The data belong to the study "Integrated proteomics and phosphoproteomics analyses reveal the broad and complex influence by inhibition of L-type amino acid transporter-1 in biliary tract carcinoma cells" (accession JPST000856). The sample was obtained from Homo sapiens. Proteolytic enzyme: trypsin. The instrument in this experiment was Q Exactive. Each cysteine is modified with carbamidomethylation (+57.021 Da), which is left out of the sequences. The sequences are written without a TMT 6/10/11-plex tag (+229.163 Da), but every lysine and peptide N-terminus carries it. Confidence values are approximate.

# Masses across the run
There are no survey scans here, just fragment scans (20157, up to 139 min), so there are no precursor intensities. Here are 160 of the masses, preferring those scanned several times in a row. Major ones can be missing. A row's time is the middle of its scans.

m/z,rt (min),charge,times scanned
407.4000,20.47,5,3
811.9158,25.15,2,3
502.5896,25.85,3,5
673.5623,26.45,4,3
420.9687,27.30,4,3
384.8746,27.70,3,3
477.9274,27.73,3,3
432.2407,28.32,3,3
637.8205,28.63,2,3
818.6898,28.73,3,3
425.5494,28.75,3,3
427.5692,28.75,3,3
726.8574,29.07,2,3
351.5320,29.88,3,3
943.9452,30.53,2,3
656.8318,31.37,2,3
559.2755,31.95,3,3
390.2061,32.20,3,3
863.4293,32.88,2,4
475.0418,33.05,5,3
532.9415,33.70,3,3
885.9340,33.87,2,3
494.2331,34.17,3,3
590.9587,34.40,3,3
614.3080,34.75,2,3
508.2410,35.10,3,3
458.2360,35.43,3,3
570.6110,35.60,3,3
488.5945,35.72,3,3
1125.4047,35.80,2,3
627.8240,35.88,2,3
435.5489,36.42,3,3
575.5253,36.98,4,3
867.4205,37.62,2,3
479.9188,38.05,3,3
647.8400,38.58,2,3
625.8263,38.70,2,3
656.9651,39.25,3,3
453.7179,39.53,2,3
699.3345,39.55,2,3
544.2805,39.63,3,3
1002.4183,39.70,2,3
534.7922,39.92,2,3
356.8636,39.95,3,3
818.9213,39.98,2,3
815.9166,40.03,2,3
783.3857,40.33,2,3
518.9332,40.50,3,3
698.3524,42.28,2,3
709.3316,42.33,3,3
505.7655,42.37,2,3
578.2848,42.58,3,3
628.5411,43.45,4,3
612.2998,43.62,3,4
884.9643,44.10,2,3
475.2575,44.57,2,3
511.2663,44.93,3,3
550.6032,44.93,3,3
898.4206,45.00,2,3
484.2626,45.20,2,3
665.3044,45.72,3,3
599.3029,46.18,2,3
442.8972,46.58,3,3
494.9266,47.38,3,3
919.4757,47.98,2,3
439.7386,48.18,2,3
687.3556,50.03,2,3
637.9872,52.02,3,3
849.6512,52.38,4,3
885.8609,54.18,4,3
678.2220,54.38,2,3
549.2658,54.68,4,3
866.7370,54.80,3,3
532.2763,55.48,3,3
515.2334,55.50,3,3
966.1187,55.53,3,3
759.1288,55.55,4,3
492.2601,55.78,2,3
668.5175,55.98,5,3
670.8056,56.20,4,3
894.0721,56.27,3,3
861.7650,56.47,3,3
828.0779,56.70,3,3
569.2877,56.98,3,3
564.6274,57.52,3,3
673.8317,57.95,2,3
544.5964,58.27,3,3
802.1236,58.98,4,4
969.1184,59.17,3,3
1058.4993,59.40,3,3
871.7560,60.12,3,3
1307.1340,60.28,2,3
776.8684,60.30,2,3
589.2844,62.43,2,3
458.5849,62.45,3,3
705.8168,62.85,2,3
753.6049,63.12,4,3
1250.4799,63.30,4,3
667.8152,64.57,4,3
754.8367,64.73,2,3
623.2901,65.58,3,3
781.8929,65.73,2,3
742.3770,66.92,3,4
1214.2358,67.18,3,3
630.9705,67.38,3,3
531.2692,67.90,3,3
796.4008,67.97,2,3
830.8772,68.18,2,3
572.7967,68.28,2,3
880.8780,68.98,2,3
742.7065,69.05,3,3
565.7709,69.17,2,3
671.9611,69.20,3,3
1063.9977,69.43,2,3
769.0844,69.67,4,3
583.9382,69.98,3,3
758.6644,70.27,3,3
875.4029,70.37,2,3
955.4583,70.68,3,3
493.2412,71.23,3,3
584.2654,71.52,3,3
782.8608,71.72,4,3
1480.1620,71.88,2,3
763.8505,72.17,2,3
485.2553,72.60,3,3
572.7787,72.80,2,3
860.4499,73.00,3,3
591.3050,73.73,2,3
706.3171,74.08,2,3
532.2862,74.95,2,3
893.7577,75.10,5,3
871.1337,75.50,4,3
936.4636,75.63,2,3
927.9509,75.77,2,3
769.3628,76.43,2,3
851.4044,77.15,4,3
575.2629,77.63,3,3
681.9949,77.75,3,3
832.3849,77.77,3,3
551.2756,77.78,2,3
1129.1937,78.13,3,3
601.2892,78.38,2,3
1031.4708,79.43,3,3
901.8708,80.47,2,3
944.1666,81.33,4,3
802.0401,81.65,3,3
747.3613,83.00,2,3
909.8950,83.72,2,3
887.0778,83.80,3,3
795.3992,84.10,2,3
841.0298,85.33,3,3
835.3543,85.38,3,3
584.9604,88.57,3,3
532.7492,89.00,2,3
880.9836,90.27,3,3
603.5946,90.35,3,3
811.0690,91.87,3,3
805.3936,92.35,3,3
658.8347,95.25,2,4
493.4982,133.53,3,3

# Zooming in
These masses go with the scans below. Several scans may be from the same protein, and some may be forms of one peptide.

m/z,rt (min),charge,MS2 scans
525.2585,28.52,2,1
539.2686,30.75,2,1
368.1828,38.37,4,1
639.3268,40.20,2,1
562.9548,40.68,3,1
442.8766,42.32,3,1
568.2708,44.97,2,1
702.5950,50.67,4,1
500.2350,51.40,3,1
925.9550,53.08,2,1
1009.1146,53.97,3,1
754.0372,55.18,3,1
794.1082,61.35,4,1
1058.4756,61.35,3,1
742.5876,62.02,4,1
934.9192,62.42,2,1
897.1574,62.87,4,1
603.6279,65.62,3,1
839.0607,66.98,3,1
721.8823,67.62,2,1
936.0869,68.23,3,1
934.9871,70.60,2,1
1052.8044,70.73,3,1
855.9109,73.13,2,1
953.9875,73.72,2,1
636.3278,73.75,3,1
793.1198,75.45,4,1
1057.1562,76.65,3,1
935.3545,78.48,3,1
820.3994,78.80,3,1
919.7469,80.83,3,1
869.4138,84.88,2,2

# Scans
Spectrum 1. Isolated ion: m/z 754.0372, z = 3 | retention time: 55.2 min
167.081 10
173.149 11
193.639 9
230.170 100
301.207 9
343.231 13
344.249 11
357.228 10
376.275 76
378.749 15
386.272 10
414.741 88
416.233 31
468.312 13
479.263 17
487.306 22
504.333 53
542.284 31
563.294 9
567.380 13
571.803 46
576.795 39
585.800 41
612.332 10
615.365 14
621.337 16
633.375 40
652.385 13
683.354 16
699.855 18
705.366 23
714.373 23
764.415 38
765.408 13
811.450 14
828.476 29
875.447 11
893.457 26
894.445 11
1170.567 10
Shortlist: {"RVVEDEGS[Phospho]SVEMEQK": 0.90, "RVVEDEGSS[Phospho]VEMEQK": 0.10}
The site of the modification is ambiguous.
Source protein: Coiled-coil domain-containing protein 82 (CCDC82, Q8N4S0)
What each peak is, assuming the first: 376.275: y1 | 504.333: y2 | 633.375: y3 | 764.415: y4 | 893.457: y5 | 386.272: b1 | 193.639: b1 2+ | 357.228: b4 2+ | 828.476: b5 | 414.741: b5 2+ | 479.263: b6 2+ | 487.306: y2-NH3 | 615.365: y3-H2O | 875.447: y5-H2O | 468.312: b2-NH3 | 567.380: b3-NH3 | 811.450: b5-NH3 | 542.284: b8-H3PO4 2+ | 585.800: b9-H3PO4 2+ | 699.855: b11-H3PO4 2+ | 230.170: tag ion

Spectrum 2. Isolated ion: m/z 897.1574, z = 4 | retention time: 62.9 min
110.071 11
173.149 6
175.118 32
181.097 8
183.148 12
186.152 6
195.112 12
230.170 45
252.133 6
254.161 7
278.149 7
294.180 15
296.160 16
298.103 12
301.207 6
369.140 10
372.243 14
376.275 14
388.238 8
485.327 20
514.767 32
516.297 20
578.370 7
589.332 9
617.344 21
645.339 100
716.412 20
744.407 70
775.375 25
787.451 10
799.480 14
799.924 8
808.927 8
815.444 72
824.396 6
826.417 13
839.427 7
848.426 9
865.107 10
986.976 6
Shortlist: {"GTQEVAPPT[Phospho]PLT[Phospho]PTSHTANTS[Phospho]PRPVSGMER": 0.20, "GTQEVAPPT[Phospho]PLTPTS[Phospho]HTANTS[Phospho]PRPVSGMER": 0.10, "GTQEVAPPT[Phospho]PLTPTSHT[Phospho]ANTS[Phospho]PRPVSGMER": 0.05, "GTQEVAPPTPLT[Phospho]PTS[Phospho]HTANTS[Phospho]PRPVSGMER": 0.05}
The site of the modification is ambiguous.
Source protein: Casein kinase I isoform delta (CSNK1D, P48730), if the peptide is right
What each peak is, assuming the first: 175.118: y1 | 775.375: y7 | 514.767: y9 2+ | 388.238: b2 | 516.297: b3 | 645.339: b4 | 744.407: b5 | 815.444: b6 | 617.344: a4 | 716.412: a5 | 787.451: a6 | 195.112: PP internal | 254.161: PR internal | 110.071: imm(H) | 230.170: tag ion

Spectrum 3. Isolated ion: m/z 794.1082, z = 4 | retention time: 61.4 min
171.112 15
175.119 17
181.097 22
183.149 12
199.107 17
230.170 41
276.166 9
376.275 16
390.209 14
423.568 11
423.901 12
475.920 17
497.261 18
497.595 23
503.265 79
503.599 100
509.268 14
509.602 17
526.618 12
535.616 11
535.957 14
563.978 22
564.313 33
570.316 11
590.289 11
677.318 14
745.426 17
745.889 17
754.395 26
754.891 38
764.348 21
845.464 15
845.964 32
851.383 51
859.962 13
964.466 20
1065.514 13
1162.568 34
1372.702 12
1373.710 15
Shortlist: {"LREQGTESRS[Phospho]S[Phospho]T[Phospho]PLPTISSSAENTR": 0.15, "LREQGT[Phospho]ESRSS[Phospho]T[Phospho]PLPTISSSAENTR": 0.10, "LREQGTES[Phospho]RSS[Phospho]T[Phospho]PLPTISSSAENTR": 0.10, "LREQGT[Phospho]ESRS[Phospho]ST[Phospho]PLPTISSSAENTR": 0.10}
The site of the modification is ambiguous.
Source protein: Lamina-associated polypeptide 2, isoforms beta/gamma (TMPO, P42167), if the peptide is right
What each peak is, assuming the first: 175.119: y1 | 276.166: y2 | 390.209: y3 | 590.289: y5 | 677.318: y6 | 764.348: y7 | 851.383: y8 | 964.466: y9 | 1065.514: y10 | 1162.568: y11 | 1372.702: y13 | 230.170: tag ion | 1373.710: y13 isotope

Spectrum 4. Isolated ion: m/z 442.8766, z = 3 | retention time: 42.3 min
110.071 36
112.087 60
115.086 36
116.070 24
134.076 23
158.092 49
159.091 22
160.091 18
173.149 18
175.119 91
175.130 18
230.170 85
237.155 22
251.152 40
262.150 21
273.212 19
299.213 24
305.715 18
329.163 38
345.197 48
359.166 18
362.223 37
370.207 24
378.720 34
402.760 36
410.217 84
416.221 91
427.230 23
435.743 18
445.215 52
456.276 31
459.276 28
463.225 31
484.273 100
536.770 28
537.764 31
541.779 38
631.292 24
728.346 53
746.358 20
Shortlist: {"DRPWS[Phospho]NSR": 0.99}
Source protein: CDC42 small effector protein 1 (CDC42SE1, Q9NRR8)
What each peak is: 175.119: y1 | 262.150: y2 | 345.197: b1 | 251.152: b2 2+ | 158.092: y1-NH3 | 359.166: y3-NH3 | 445.215: y4-H3PO4 | 631.292: y5-H3PO4 | 728.346: y6-H3PO4 | 484.273: b2-NH3 | 427.230: b5-H3PO4 2+ | 410.217: p-H3PO4 3+ | 112.087: imm(R-NH3) | 159.091: imm(W) | 230.170: tag ion

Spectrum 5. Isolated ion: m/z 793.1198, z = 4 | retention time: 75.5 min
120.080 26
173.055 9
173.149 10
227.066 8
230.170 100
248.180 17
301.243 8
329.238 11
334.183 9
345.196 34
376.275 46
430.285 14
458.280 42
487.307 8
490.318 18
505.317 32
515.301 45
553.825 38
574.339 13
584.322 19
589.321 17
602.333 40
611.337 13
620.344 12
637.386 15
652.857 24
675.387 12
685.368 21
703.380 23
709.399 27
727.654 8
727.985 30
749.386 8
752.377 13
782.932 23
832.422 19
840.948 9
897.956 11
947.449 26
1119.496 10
Shortlist: {"DLGSTEDGDGTDDFLT[Phospho]DKEDEK": 0.99}
Source protein: Surfeit locus protein 2 (SURF2, Q15527)
What each peak is: 376.275: y1 | 505.317: y2 | 620.344: y3 | 749.386: y4 | 553.825: y5 2+ | 611.337: y6 2+ | 345.196: b1 | 458.280: b2 | 515.301: b3 | 602.333: b4 | 703.380: b5 | 832.422: b6 | 947.449: b7 | 1119.496: b9 | 652.857: y7-H3PO4 2+ | 709.399: y8-H3PO4 2+ | 782.932: y9-H3PO4 2+ | 897.956: y11-H3PO4 2+ | 584.322: b4-H2O | 685.368: b5-H2O | 430.285: a2 | 487.307: a3 | 574.339: a4 | 675.387: a5 | 173.055: DG internal | 120.080: imm(F) | 230.170: tag ion

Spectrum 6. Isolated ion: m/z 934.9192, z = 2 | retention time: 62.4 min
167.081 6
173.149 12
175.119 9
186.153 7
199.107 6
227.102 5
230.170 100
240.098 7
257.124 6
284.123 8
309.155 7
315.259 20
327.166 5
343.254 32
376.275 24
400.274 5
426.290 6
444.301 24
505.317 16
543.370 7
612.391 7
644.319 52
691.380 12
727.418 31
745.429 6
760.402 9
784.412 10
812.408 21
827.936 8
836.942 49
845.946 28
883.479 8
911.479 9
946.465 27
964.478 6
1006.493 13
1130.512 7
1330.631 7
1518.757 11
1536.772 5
Shortlist: {"LTVS[Phospho]DGES[Phospho]GEEK": 0.99}
Source protein: Transcriptional regulator ATRX (ATRX, P46100)
What each peak is: 376.275: y1 | 505.317: y2 | 691.380: y4 | 343.254: b1 | 444.301: b2 | 543.370: b3 | 760.402: y5-H3PO4 | 946.465: y7-H3PO4 | 426.290: b2-H2O | 612.391: b4-H3PO4 | 727.418: b5-H3PO4 | 315.259: a1 | 230.170: tag ion

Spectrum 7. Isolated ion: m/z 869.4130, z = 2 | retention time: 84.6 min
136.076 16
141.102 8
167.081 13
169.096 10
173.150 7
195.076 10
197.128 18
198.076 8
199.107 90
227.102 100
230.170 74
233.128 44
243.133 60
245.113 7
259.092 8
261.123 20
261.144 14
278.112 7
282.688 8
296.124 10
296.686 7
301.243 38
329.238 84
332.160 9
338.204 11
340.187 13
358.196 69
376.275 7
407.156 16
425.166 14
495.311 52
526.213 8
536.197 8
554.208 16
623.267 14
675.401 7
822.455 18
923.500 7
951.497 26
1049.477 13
Shortlist: {"VPS[Phospho]PTEEPYAPEL": 0.95}
Source protein: Molybdate-anion transporter (MFSD5, Q6N075)
What each peak is: 261.144: y2 | 358.196: y3 | 329.238: b1 | 1049.477: b7 | 243.133: y2-H2O | 340.187: y3-H2O | 495.311: b3-H3PO4 | 822.455: b6-H3PO4 | 951.497: b7-H3PO4 | 301.243: a1 | 141.102: AP-CO internal | 169.096: AP internal | 199.107: PT internal | 227.102: EP internal | 233.128: PY-CO internal | 259.092: EE internal | 261.123: PY internal | 332.160: PYA internal | 136.076: imm(Y) | 230.170: tag ion

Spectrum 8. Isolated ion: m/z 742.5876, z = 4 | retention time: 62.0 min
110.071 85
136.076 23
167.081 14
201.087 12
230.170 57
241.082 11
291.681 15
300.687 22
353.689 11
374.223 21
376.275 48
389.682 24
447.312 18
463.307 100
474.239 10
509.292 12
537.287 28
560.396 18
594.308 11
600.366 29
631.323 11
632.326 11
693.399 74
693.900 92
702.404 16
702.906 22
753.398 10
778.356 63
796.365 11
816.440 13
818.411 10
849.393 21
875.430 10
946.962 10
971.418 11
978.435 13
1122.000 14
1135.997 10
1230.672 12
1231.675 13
Shortlist: {"GSYGS[Phospho]DAEEEEYRQQLSEHSK": 0.99}
Source protein: Tight junction protein 2 (TJP2, Q9UDY2)
What each peak is: 376.275: y1 | 463.307: y2 | 600.366: y3 | 300.687: y3 2+ | 816.440: y5 | 374.223: b2 | 537.287: b3 | 594.308: b4 | 291.681: y3-H2O 2+ | 778.356: b6-H3PO4 | 849.393: b7-H3PO4 | 978.435: b8-H3PO4 | 509.292: a3 | 201.087: AE internal | 110.071: imm(H) | 136.076: imm(Y) | 230.170: tag ion

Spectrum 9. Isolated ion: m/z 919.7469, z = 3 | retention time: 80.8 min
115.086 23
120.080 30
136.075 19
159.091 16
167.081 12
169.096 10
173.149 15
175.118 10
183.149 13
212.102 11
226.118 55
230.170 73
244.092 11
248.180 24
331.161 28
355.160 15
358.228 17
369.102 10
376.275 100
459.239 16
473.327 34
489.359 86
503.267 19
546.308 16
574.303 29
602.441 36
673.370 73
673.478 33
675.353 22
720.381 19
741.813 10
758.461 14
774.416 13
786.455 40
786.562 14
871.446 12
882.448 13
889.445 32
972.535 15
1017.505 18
Shortlist: {"QSETVDQNS[Phospho]DS[Phospho]DEM[Oxidation]LAILK": 0.99}
Source protein: Transcriptional regulator ATRX (ATRX, P46100)
What each peak is: 376.275: y1 | 489.359: y2 | 602.441: y3 | 673.478: y4 | 786.562: y5 | 358.228: b1 | 574.303: b3 | 675.353: b4 | 774.416: b5 | 889.445: b6 | 1017.505: b7 | 546.308: a3 | 244.092: DQ internal | 230.170: tag ion

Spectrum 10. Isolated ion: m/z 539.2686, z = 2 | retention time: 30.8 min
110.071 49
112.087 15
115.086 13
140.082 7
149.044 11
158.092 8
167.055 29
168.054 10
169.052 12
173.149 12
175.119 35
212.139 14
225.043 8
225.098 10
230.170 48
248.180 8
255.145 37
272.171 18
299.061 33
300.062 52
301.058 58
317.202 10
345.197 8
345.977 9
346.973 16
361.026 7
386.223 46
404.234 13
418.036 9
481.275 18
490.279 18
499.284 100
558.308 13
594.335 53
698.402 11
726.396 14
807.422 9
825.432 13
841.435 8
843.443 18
Shortlist: {"SS[Phospho]PGPAPR": 0.99}
Source protein: Transmembrane protein 245 (TMEM245, Q9H330)
What each peak is: 175.119: y1 | 272.171: y2 | 594.335: y6 | 317.202: b1 | 158.092: y1-NH3 | 255.145: y2-NH3 | 386.223: b2-H3PO4 | 490.279: p-H3PO4 2+ | 112.087: imm(R-NH3) | 230.170: tag ion

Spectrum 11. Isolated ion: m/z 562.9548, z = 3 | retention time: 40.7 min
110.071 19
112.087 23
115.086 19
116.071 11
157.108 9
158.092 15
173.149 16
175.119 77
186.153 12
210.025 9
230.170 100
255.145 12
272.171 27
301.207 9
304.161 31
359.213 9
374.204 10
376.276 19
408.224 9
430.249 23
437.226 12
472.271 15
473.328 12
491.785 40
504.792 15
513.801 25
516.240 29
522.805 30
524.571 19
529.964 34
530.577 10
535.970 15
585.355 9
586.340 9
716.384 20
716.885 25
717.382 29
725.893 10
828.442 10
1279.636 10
Shortlist: {"AEVGEKT[Phospho]EER selected as M+1": 0.99}
Source protein: Lamina-associated polypeptide 2, isoforms beta/gamma (TMPO, P42167)
What each peak is: 175.119: y1 | 304.161: y2 | 301.207: b1 | 430.249: b2 | 586.340: b4 | 157.108: y1-H2O | 158.092: y1-NH3 | 516.240: y4-H3PO4 | 529.964: p-H3PO4 3+ | 112.087: imm(R-NH3) | 230.170: tag ion

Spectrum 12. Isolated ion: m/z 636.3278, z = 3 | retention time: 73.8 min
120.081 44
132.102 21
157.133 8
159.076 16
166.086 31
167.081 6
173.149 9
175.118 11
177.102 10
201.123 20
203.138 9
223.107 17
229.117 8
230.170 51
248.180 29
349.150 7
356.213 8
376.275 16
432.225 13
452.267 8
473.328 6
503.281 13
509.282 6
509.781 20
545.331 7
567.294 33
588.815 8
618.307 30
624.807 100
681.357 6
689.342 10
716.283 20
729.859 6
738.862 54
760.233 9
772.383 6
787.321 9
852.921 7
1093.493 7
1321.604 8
Shortlist: {"SDNKDDDIDIDAI": 0.99}
Source protein: Eukaryotic translation initiation factor 5 (EIF5, P55010)
What each peak is: 132.102: y1 | 203.138: y2 | 432.225: b2 | 452.267: b4 2+ | 509.781: b5 2+ | 567.294: b6 2+ | 624.807: b7 2+ | 738.862: b9 2+ | 852.921: b11 2+ | 729.859: b9-H2O 2+ | 230.170: tag ion

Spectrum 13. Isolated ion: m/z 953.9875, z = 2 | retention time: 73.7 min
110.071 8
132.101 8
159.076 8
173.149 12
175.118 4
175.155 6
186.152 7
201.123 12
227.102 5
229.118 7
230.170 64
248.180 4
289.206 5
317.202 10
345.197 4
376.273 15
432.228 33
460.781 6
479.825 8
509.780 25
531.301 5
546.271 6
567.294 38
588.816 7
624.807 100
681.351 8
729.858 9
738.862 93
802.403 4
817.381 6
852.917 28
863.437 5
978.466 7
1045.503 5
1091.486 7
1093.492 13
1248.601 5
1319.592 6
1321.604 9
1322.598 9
Same neutral mass as scan 12, in a different charge state and at about the same time. The peaks in common include scan 12's b2, b6 2+, b7 2+, b9 2+, b11 2+ and y1.
Shortlist: {"SDNKDDDIDIDAI": 0.99}
Source protein: Eukaryotic translation initiation factor 5 (EIF5, P55010)
What each peak is: 132.101: y1 | 317.202: b1 | 432.228: b2 | 546.271: b3 | 567.294: b6 2+ | 1248.601: b7 | 624.807: b7 2+ | 681.351: b8 2+ | 738.862: b9 2+ | 852.917: b11 2+ | 729.858: b9-H2O 2+ | 289.206: a1 | 201.123: DI-CO internal | 229.118: DI internal | 230.170: tag ion

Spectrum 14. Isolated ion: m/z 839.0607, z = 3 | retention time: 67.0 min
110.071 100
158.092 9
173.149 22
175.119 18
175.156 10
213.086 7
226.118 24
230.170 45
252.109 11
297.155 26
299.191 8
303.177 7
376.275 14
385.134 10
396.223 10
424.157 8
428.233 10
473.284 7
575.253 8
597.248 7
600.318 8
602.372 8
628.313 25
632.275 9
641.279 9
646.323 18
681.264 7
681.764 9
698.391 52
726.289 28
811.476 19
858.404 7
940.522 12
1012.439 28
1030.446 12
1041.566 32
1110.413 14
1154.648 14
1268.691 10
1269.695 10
Shortlist: {"S[Phospho]EAEPDGDHNITELPQAVAGR": 0.99}
Source protein: Suppressor of SWI4 1 homolog (PPAN, Q9NQ55)
What each peak is: 175.119: y1 | 303.177: y3 | 473.284: y5 | 698.391: y7 | 811.476: y8 | 940.522: y9 | 1041.566: y10 | 1154.648: y11 | 1268.691: y12 | 597.248: b3 | 726.289: b4 | 1110.413: b8 | 681.264: b10 2+ | 158.092: y1-NH3 | 428.233: b2-H3PO4 | 628.313: b4-H3PO4 | 1012.439: b8-H3PO4 | 575.253: b9-H3PO4 2+ | 632.275: b10-H3PO4 2+ | 213.086: PD internal | 226.118: PQ internal | 252.109: HN internal | 297.155: PQA internal | 385.134: PDGD internal | 396.223: PQAV internal | 424.157: GDHN internal | 110.071: imm(H) | 230.170: tag ion | 681.764: b10 2+ isotope | 1269.695: y12 isotope

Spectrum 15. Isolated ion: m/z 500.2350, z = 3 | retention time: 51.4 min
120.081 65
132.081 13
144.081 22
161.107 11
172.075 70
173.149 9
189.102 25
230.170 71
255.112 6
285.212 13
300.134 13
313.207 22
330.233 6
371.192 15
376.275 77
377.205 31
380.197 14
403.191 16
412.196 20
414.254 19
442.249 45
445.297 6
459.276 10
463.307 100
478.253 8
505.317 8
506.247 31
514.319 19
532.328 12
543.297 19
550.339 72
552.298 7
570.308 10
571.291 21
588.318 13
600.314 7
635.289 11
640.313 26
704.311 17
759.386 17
Shortlist: {"M[Oxidation]EES[Phospho]FSSK": 0.95}
Source protein: Lamina-associated polypeptide 2, isoforms beta/gamma (TMPO, P42167)
What each peak is: 376.275: y1 | 463.307: y2 | 550.339: y3 | 377.205: b1 | 506.247: b2 | 635.289: b3 | 445.297: y2-H2O | 532.328: y3-H2O | 442.249: b2-CH4SO | 571.291: b3-CH4SO | 704.311: b4-H3PO4 | 478.253: a2 | 120.081: imm(F) | 230.170: tag ion

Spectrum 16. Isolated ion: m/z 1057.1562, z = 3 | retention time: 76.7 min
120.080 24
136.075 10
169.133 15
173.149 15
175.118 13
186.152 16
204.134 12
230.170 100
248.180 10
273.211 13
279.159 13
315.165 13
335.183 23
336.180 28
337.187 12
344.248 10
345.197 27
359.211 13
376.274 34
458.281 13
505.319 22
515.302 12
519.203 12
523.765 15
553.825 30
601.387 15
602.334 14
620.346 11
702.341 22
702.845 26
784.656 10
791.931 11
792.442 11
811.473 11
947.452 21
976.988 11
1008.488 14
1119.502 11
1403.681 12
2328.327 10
The same neutral mass as scan 5, at another charge. A modification may sit on another residue here, which would move the fragments between the two sites. The peaks in common include that scan's b3, b4, b7, b9, y1, y2, y3 and y5 2+.
Shortlist: {"DLGSTEDGDGT[Phospho]DDFLTDKEDEK": 0.80, "DLGSTEDGDGTDDFLT[Phospho]DKEDEK": 0.15}
The site of the modification is ambiguous.
Source protein: Surfeit locus protein 2 (SURF2, Q15527)
What each peak is, assuming the first: 376.274: y1 | 505.319: y2 | 620.346: y3 | 553.825: y5 2+ | 791.931: y9 2+ | 345.197: b1 | 458.281: b2 | 515.302: b3 | 602.334: b4 | 947.452: b7 | 1119.502: b9 | 976.988: y13-H3PO4 2+ | 120.080: imm(F) | 230.170: tag ion

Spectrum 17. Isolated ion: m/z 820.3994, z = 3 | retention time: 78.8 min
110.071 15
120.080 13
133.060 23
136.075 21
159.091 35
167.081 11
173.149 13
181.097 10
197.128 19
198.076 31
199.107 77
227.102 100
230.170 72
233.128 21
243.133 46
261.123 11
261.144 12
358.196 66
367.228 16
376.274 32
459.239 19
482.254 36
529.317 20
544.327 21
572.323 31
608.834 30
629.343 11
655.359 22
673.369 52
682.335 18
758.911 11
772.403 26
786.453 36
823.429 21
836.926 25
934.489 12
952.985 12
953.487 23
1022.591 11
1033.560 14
Shortlist: {"HDAELRVPS[Phospho]PTEEPYAPEL": 0.90}
Source protein: Molybdate-anion transporter (MFSD5, Q6N075)
What each peak is: 261.144: y2 | 358.196: y3 | 367.228: b1 | 482.254: b2 | 682.335: b4 | 243.133: y2-H2O | 934.489: b6-NH3 | 1033.560: b7-NH3 | 608.834: b9-H3PO4 2+ | 772.403: b12-H3PO4 2+ | 836.926: b13-H3PO4 2+ | 110.071: imm(H) | 136.075: imm(Y) | 230.170: tag ion

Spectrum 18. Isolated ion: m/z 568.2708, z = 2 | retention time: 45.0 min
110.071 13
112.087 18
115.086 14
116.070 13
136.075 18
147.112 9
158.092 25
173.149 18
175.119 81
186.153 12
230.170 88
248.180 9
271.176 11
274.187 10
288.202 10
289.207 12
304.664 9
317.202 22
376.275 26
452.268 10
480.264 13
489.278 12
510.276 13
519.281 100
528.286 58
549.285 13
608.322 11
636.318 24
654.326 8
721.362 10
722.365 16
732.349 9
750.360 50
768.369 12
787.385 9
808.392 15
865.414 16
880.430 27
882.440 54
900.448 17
Shortlist: {"SYS[Phospho]SNLR": 0.95}
Source protein: Protein mono-ADP-ribosyltransferase PARP8 (PARP8, Q8N3A8)
What each peak is: 175.119: y1 | 288.202: y2 | 489.278: y4 | 317.202: b1 | 480.264: b2 | 158.092: y1-NH3 | 271.176: y2-NH3 | 721.362: y6-H3PO4 | 549.285: b3-H3PO4 | 636.318: b4-H3PO4 | 750.360: b5-H3PO4 | 289.207: a1 | 452.268: a2 | 519.281: p-H3PO4 2+ | 112.087: imm(R-NH3) | 136.075: imm(Y) | 230.170: tag ion

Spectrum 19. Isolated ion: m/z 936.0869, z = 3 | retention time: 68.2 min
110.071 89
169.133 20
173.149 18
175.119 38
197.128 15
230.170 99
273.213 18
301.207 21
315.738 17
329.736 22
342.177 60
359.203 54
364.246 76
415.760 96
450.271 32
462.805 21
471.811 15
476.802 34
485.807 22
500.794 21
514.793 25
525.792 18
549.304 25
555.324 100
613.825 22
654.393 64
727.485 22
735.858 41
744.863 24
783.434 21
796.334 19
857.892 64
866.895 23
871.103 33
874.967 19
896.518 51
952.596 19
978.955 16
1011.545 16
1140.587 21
Shortlist: no confident match

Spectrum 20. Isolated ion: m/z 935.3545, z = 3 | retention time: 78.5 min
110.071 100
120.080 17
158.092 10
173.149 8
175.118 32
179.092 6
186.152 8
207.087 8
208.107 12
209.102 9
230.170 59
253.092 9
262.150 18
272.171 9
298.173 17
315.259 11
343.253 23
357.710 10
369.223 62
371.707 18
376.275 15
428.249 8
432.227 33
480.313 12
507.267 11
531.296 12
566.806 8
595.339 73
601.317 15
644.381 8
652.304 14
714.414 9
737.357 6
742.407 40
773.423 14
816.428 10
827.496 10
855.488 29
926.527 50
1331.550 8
Shortlist: {"LHDFLAHS[Phospho]SEES[Phospho]EETS[Phospho]S[Phospho]PPR": 0.15, "LHDFLAHS[Phospho]SEES[Phospho]EET[Phospho]SS[Phospho]PPR": 0.15, "LHDFLAHS[Phospho]S[Phospho]EES[Phospho]EETSS[Phospho]PPR": 0.15, "LHDFLAHS[Phospho]SEESEET[Phospho]S[Phospho]S[Phospho]PPR": 0.15}
The site of the modification is ambiguous.
Source protein: Transcriptional regulator ATRX (ATRX, P46100), if the peptide is right
What each peak is, assuming the first: 175.118: y1 | 272.171: y2 | 369.223: y3 | 343.253: b1 | 480.313: b2 | 595.339: b3 | 298.173: b3 2+ | 742.407: b4 | 371.707: b4 2+ | 855.488: b5 | 428.249: b5 2+ | 926.527: b6 | 158.092: y1-NH3 | 566.806: b8-H3PO4 2+ | 315.259: a1 | 714.414: a4 | 827.496: a5 | 209.102: AH internal | 253.092: HD internal | 110.071: imm(H) | 120.080: imm(F) | 230.170: tag ion

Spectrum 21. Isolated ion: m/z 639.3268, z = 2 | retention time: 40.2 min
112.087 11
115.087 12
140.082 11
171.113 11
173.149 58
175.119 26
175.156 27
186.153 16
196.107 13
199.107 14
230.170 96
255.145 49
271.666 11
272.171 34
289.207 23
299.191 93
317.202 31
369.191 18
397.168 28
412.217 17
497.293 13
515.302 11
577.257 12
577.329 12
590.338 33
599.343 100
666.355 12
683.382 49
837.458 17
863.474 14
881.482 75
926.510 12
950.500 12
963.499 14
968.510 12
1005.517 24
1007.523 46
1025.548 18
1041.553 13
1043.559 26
Shortlist: {"S[Phospho]PTPTVNPR": 0.99}
Source protein: HMG box transcription factor BBX (BBX, Q8WY36)
What each peak is: 175.119: y1 | 272.171: y2 | 683.382: y6 | 881.482: y8 | 397.168: b1 | 255.145: y2-NH3 | 369.191: y3-NH3 | 666.355: y6-NH3 | 863.474: y8-H2O | 497.293: b3-H3PO4 | 577.257: b3-H2O | 590.338: p-H3PO4 2+ | 412.217: PTVN internal | 112.087: imm(R-NH3) | 230.170: tag ion

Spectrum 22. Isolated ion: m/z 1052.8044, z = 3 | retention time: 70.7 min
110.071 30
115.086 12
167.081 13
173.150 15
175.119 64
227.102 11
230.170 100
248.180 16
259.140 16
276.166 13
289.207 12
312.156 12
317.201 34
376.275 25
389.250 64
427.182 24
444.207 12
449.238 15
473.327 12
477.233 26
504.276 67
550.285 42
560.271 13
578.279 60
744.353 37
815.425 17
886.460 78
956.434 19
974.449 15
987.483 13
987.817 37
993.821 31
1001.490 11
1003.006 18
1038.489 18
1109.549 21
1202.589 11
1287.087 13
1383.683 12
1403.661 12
Shortlist: {"SCTPS[Phospho]PDQISHRAS[Phospho]LEDAPVDDLTR": 0.75, "SCTPS[Phospho]PDQIS[Phospho]HRASLEDAPVDDLTR": 0.25}
The site of the modification is ambiguous.
Source protein: Zinc finger CCCH-type antiviral protein 1 (ZC3HAV1, Q7Z2W4)
What each peak is, assuming the first: 175.119: y1 | 276.166: y2 | 389.250: y3 | 504.276: y4 | 815.425: y7 | 886.460: y8 | 1001.490: y9 | 317.201: b1 | 477.233: b2 | 578.279: b3 | 259.140: y2-NH3 | 1383.683: y13-H3PO4 | 1003.006: y18-H3PO4 2+ | 560.271: b3-H2O | 744.353: b5-H3PO4 | 956.434: b7-H3PO4 | 289.207: a1 | 449.238: a2 | 550.285: a3 | 312.156: PVD internal | 427.182: PVDD internal | 444.207: DQIS internal | 110.071: imm(H) | 230.170: tag ion

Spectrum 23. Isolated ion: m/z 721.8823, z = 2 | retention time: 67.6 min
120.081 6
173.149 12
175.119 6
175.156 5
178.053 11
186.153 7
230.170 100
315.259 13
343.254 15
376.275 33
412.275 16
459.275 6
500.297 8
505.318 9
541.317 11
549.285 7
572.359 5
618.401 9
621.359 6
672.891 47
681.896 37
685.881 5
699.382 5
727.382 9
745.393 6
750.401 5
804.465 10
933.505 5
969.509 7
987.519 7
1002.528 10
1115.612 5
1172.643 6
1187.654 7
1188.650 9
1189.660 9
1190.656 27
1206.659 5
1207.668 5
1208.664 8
Shortlist: {"LS[Phospho]EGELEK": 0.99}
Source protein: Pre-mRNA-processing factor 40 homolog A (PRPF40A, O75400)
What each peak is: 376.275: y1 | 505.318: y2 | 618.401: y3 | 804.465: y5 | 933.505: y6 | 343.254: b1 | 1002.528: y7-H3PO4 | 412.275: b2-H3PO4 | 541.317: b3-H3PO4 | 727.382: b5-H3PO4 | 969.509: b7-H3PO4 | 315.259: a1 | 672.891: p-H3PO4 2+ | 230.170: tag ion

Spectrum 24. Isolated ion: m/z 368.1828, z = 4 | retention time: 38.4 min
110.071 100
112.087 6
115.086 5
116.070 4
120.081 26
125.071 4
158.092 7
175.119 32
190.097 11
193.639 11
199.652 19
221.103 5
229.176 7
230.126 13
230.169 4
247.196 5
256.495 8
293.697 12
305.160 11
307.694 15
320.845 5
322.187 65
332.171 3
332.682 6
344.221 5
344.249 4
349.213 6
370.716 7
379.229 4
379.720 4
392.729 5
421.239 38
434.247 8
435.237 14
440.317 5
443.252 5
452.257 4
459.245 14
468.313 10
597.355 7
Shortlist: {"RVET[Phospho]SEHFR": 0.75, "RVETS[Phospho]EHFR": 0.20}
The site of the modification is ambiguous.
Source protein: Lamina-associated polypeptide 2, isoforms beta/gamma (TMPO, P42167)
What each peak is, assuming the first: 175.119: y1 | 322.187: y2 | 459.245: y3 | 230.126: y3 2+ | 193.639: b1 2+ | 307.694: b3 2+ | 158.092: y1-NH3 | 305.160: y2-NH3 | 468.313: b2-NH3 | 597.355: b3-NH3 | 349.213: b4-H3PO4 2+ | 392.729: b5-H3PO4 2+ | 110.071: imm(H) | 112.087: imm(R-NH3) | 120.081: imm(F) | 230.169: tag ion

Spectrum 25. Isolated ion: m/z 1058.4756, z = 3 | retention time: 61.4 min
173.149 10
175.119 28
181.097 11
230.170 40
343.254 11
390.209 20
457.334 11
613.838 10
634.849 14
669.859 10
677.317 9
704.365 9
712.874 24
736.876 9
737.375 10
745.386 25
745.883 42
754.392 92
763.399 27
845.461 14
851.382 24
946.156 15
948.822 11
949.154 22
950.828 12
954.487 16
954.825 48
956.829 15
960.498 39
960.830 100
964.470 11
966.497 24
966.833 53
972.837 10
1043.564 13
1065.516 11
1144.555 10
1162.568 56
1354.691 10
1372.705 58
Shortlist: {"LREQGTES[Phospho]RSS[Phospho]T[Phospho]PLPTISSSAENTR": 0.35, "LREQGTES[Phospho]RS[Phospho]ST[Phospho]PLPTISSSAENTR": 0.25, "LREQGTESRS[Phospho]S[Phospho]T[Phospho]PLPTISSSAENTR": 0.10, "LREQGT[Phospho]ESRSS[Phospho]T[Phospho]PLPTISSSAENTR": 0.05}
The site of the modification is ambiguous.
Source protein: Lamina-associated polypeptide 2, isoforms beta/gamma (TMPO, P42167), if the peptide is right
What each peak is, assuming the first: 175.119: y1 | 390.209: y3 | 677.317: y6 | 851.382: y8 | 964.470: y9 | 1065.516: y10 | 1162.568: y11 | 1372.705: y13 | 343.254: b1 | 1043.564: b7 | 1144.555: y11-H2O | 1354.691: y13-H2O | 634.849: b9-H3PO4 2+ | 230.170: tag ion

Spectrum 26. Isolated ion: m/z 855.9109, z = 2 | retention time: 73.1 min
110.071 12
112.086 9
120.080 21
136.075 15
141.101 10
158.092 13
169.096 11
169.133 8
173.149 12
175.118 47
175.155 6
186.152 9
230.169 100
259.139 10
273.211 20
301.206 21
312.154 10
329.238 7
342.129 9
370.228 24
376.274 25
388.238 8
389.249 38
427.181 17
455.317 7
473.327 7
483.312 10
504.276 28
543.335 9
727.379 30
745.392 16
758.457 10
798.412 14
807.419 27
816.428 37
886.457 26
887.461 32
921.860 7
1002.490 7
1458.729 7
Shortlist: {"AS[Phospho]LEDAPVDDLTR": 0.99}
Source protein: Zinc finger CCCH-type antiviral protein 1 (ZC3HAV1, Q7Z2W4)
What each peak is: 175.118: y1 | 389.249: y3 | 504.276: y4 | 886.457: y8 | 301.206: b1 | 158.092: y1-NH3 | 259.139: y2-NH3 | 370.228: b2-H3PO4 | 483.312: b3-H3PO4 | 727.379: b5-H3PO4 | 798.412: b6-H3PO4 | 273.211: a1 | 312.154: PVD internal | 427.181: PVDD internal | 112.086: imm(R-NH3) | 230.169: tag ion

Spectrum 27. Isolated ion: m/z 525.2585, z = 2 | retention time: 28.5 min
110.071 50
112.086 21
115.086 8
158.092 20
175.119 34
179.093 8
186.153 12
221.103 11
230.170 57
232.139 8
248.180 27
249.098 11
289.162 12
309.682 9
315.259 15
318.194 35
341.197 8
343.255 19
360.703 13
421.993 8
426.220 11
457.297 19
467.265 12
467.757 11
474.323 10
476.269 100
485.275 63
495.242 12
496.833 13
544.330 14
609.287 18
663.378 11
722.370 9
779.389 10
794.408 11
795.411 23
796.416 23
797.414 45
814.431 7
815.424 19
Shortlist: {"LNS[Phospho]HGGR": 0.99}
Source protein: Tight junction protein 2 (TJP2, Q9UDY2)
What each peak is: 175.119: y1 | 232.139: y2 | 289.162: y3 | 426.220: y4 | 343.255: b1 | 457.297: b2 | 158.092: y1-NH3 | 495.242: y5-H3PO4 | 609.287: y6-H3PO4 | 663.378: b4-H3PO4 | 360.703: b5-H3PO4 2+ | 315.259: a1 | 476.269: p-H3PO4 2+ | 110.071: imm(H) | 112.086: imm(R-NH3) | 230.170: tag ion

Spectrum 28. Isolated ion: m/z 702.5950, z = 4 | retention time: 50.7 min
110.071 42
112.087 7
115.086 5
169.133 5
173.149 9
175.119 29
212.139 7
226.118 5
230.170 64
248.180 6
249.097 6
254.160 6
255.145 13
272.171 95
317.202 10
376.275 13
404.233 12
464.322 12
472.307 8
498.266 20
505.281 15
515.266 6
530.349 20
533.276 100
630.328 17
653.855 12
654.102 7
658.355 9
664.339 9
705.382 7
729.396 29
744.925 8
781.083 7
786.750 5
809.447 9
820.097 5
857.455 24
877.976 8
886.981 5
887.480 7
Shortlist: {"SSEPVQHEES[Phospho]IRKPS[Phospho]PEPR": 0.99}
Source protein: Tight junction protein 2 (TJP2, Q9UDY2)
What each peak is: 175.119: y1 | 272.171: y2 | 498.266: y4 | 317.202: b1 | 404.233: b2 | 533.276: b3 | 630.328: b4 | 729.396: b5 | 857.455: b6 | 254.160: y2-H2O | 255.145: y2-NH3 | 664.339: y6-H3PO4 | 515.266: b3-H2O | 505.281: a3 | 110.071: imm(H) | 112.087: imm(R-NH3) | 230.170: tag ion

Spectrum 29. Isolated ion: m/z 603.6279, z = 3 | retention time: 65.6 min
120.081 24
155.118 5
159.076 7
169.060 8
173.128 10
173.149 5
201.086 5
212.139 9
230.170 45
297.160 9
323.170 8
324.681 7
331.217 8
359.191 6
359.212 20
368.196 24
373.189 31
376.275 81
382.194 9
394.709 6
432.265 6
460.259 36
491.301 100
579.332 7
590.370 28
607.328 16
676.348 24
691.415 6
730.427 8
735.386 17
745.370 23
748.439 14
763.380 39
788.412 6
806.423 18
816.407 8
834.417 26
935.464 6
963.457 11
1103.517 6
Shortlist: {"ETFS[Phospho]SAEGTVDK": 0.60, "ETFSS[Phospho]AEGTVDK": 0.40}
The site of the modification is ambiguous.
Source protein: Transcriptional regulator ATRX (ATRX, P46100)
What each peak is, assuming the first: 376.275: y1 | 491.301: y2 | 590.370: y3 | 691.415: y4 | 748.439: y5 | 359.212: b1 | 460.259: b2 | 607.328: b3 | 730.427: y5-H2O | 676.348: b4-H3PO4 | 763.380: b5-H3PO4 | 834.417: b6-H3PO4 | 963.457: b7-H3PO4 | 331.217: a1 | 432.265: a2 | 579.332: a3 | 159.076: SA internal | 201.086: AE internal | 120.081: imm(F) | 230.170: tag ion

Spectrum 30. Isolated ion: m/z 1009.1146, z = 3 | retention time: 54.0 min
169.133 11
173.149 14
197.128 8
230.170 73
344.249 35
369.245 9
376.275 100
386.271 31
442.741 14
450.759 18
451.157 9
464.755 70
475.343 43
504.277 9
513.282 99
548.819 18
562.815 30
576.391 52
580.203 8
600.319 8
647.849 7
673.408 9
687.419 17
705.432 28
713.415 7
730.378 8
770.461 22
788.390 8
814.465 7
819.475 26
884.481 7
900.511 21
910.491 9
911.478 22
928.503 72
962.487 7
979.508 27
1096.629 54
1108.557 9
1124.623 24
Shortlist: {"RPTETNPVTS[Phospho]NS[Phospho]DEECNETVK": 0.70, "RPTETNPVT[Phospho]SNS[Phospho]DEECNETVK": 0.20}
The site of the modification is ambiguous.
Source protein: Transcriptional regulator ATRX (ATRX, P46100)
What each peak is, assuming the first: 376.275: y1 | 475.343: y2 | 576.391: y3 | 705.432: y4 | 819.475: y5 | 979.508: y6 | 1108.557: y7 | 386.271: b1 | 713.415: b4 | 814.465: b5 | 928.503: b6 | 464.755: b6 2+ | 513.282: b7 2+ | 1124.623: b8 | 562.815: b8 2+ | 687.419: y4-H2O | 962.487: y6-NH3 | 910.491: b6-H2O | 911.478: b6-NH3 | 504.277: b7-H2O 2+ | 647.849: b10-H3PO4 2+ | 900.511: a6 | 1096.629: a8 | 169.133: PV-CO internal | 197.128: PV internal | 230.170: tag ion

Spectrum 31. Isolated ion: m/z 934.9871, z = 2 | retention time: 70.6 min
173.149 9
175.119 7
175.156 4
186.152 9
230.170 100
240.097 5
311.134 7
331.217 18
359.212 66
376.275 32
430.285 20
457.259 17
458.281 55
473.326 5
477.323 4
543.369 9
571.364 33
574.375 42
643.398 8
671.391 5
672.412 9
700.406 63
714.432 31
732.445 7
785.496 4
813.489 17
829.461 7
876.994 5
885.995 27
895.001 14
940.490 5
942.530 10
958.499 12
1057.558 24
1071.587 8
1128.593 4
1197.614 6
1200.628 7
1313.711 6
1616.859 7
Shortlist: {"EVIEIEDAS[Phospho]PTK": 0.99}
Source protein: Transcriptional regulator ATRX (ATRX, P46100)
What each peak is: 376.275: y1 | 477.323: y2 | 574.375: y3 | 359.212: b1 | 458.281: b2 | 571.364: b3 | 700.406: b4 | 813.489: b5 | 942.530: b6 | 1057.558: b7 | 1128.593: b8 | 643.398: y4-H3PO4 | 714.432: y5-H3PO4 | 829.461: y6-H3PO4 | 958.499: y7-H3PO4 | 1071.587: y8-H3PO4 | 1200.628: y9-H3PO4 | 1313.711: y10-H3PO4 | 1197.614: b9-H3PO4 | 331.217: a1 | 430.285: a2 | 543.369: a3 | 672.412: a4 | 785.496: a5 | 885.995: p-H3PO4 2+ | 230.170: tag ion

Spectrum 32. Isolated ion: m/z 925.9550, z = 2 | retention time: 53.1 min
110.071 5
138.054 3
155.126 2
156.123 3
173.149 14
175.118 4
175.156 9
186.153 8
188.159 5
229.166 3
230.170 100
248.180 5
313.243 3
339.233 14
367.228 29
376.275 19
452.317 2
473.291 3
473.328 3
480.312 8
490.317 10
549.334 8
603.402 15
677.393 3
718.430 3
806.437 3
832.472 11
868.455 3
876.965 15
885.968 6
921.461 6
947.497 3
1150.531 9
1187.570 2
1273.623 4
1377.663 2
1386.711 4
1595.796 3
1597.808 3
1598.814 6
Shortlist: {"HLS[Phospho]QEDNDLNK": 0.99}
Source protein: Coiled-coil domain-containing protein 82 (CCDC82, Q8N4S0)
What each peak is: 376.275: y1 | 490.317: y2 | 603.402: y3 | 718.430: y4 | 832.472: y5 | 947.497: y6 | 367.228: b1 | 480.312: b2 | 473.291: y2-NH3 | 1187.570: y8-NH3 | 1273.623: y9-H3PO4 | 1386.711: y10-H3PO4 | 549.334: b3-H3PO4 | 677.393: b4-H3PO4 | 806.437: b5-H3PO4 | 921.461: b6-H3PO4 | 1150.531: b8-H3PO4 | 1377.663: b10-H3PO4 | 339.233: a1 | 452.317: a2 | 876.965: p-H3PO4 2+ | 110.071: imm(H) | 230.170: tag ion

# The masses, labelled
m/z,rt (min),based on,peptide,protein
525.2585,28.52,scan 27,LNS[Phospho]HGGR,TJP2
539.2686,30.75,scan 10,SS[Phospho]PGPAPR,TMEM245
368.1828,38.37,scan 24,RVET[Phospho]SEHFR (site uncertain),TMPO
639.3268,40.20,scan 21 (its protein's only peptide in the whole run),S[Phospho]PTPTVNPR,BBX (rests on one peptide)
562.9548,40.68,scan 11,AEVGEKT[Phospho]EER selected as M+1,TMPO
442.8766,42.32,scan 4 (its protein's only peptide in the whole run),DRPWS[Phospho]NSR,CDC42SE1 (rests on one peptide)
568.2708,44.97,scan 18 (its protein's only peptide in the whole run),SYS[Phospho]SNLR,PARP8 (rests on one peptide)
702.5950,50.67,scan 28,SSEPVQHEES[Phospho]IRKPS[Phospho]PEPR,TJP2
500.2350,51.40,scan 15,M[Oxidation]EES[Phospho]FSSK,TMPO
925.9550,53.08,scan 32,HLS[Phospho]QEDNDLNK,CCDC82
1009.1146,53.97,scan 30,RPTETNPVTS[Phospho]NS[Phospho]DEECNETVK (site uncertain),ATRX
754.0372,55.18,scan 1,RVVEDEGS[Phospho]SVEMEQK (site uncertain),CCDC82
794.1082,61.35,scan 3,LREQGTESRS[Phospho]S[Phospho]T[Phospho]PLPTISSSAENTR (only a guess),"TMPO, if the peptide is right"
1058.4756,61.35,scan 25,LREQGTES[Phospho]RSS[Phospho]T[Phospho]PLPTISSSAENTR (only a guess),"TMPO, if the peptide is right"
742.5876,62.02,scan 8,GSYGS[Phospho]DAEEEEYRQQLSEHSK,TJP2
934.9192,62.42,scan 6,LTVS[Phospho]DGES[Phospho]GEEK,ATRX
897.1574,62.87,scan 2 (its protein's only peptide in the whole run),GTQEVAPPT[Phospho]PLT[Phospho]PTSHTANTS[Phospho]PRPVSGMER (only a guess),"CSNK1D, if the peptide is right (rests on one peptide)"
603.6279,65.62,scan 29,ETFS[Phospho]SAEGTVDK (site uncertain),ATRX
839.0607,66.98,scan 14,S[Phospho]EAEPDGDHNITELPQAVAGR,PPAN
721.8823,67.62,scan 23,LS[Phospho]EGELEK,PRPF40A
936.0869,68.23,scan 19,unknown,-
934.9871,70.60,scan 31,EVIEIEDAS[Phospho]PTK,ATRX
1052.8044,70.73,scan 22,SCTPS[Phospho]PDQISHRAS[Phospho]LEDAPVDDLTR (site uncertain),ZC3HAV1
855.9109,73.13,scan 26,AS[Phospho]LEDAPVDDLTR,ZC3HAV1
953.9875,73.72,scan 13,SDNKDDDIDIDAI,EIF5
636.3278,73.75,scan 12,SDNKDDDIDIDAI,EIF5
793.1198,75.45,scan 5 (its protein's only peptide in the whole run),DLGSTEDGDGTDDFLT[Phospho]DKEDEK,SURF2 (rests on one peptide)
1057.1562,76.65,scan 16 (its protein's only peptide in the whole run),DLGSTEDGDGT[Phospho]DDFLTDKEDEK (site uncertain),SURF2 (rests on one peptide)
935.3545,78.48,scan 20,LHDFLAHS[Phospho]SEES[Phospho]EETS[Phospho]S[Phospho]PPR (only a guess),"ATRX, if the peptide is right"
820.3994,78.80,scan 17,HDAELRVPS[Phospho]PTEEPYAPEL,MFSD5
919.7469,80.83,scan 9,QSETVDQNS[Phospho]DS[Phospho]DEM[Oxidation]LAILK,ATRX
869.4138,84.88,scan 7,VPS[Phospho]PTEEPYAPEL,MFSD5

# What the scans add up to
- Scans 1 and 32: 2 peptides of Coiled-coil domain-containing protein 82 (CCDC82, Q8N4S0). These scans cover residues 129-139 and 212-226 of its 544 residues.
- Scans 6, 9, 29, 30 and 31: 5 peptides of Transcriptional regulator ATRX (ATRX, P46100). These scans cover residues 666-686, 721-739, 886-897, 1345-1356 and 1519-1530 of its 2492 residues. Scan 20 may belong here too.
- Scans 7 and 17: 2 peptides of Molybdate-anion transporter (MFSD5, Q6N075). These scans cover residues 432-450 of its 450 residues.
- Scans 8, 27 and 28: 3 peptides of Tight junction protein 2 (TJP2, Q9UDY2). These scans cover residues 161-167, 952-970 and 1155-1175 of its 1190 residues.
- Scans 11, 15 and 24: 3 peptides of Lamina-associated polypeptide 2, isoforms beta/gamma (TMPO, P42167). These scans cover residues 261-269, 329-338 and 382-389 of its 454 residues. Scans 3 and 25 may belong here too.
- Scans 22 and 26: 2 peptides of Zinc finger CCCH-type antiviral protein 1 (ZC3HAV1, Q7Z2W4). These scans cover residues 271-295 of its 902 residues.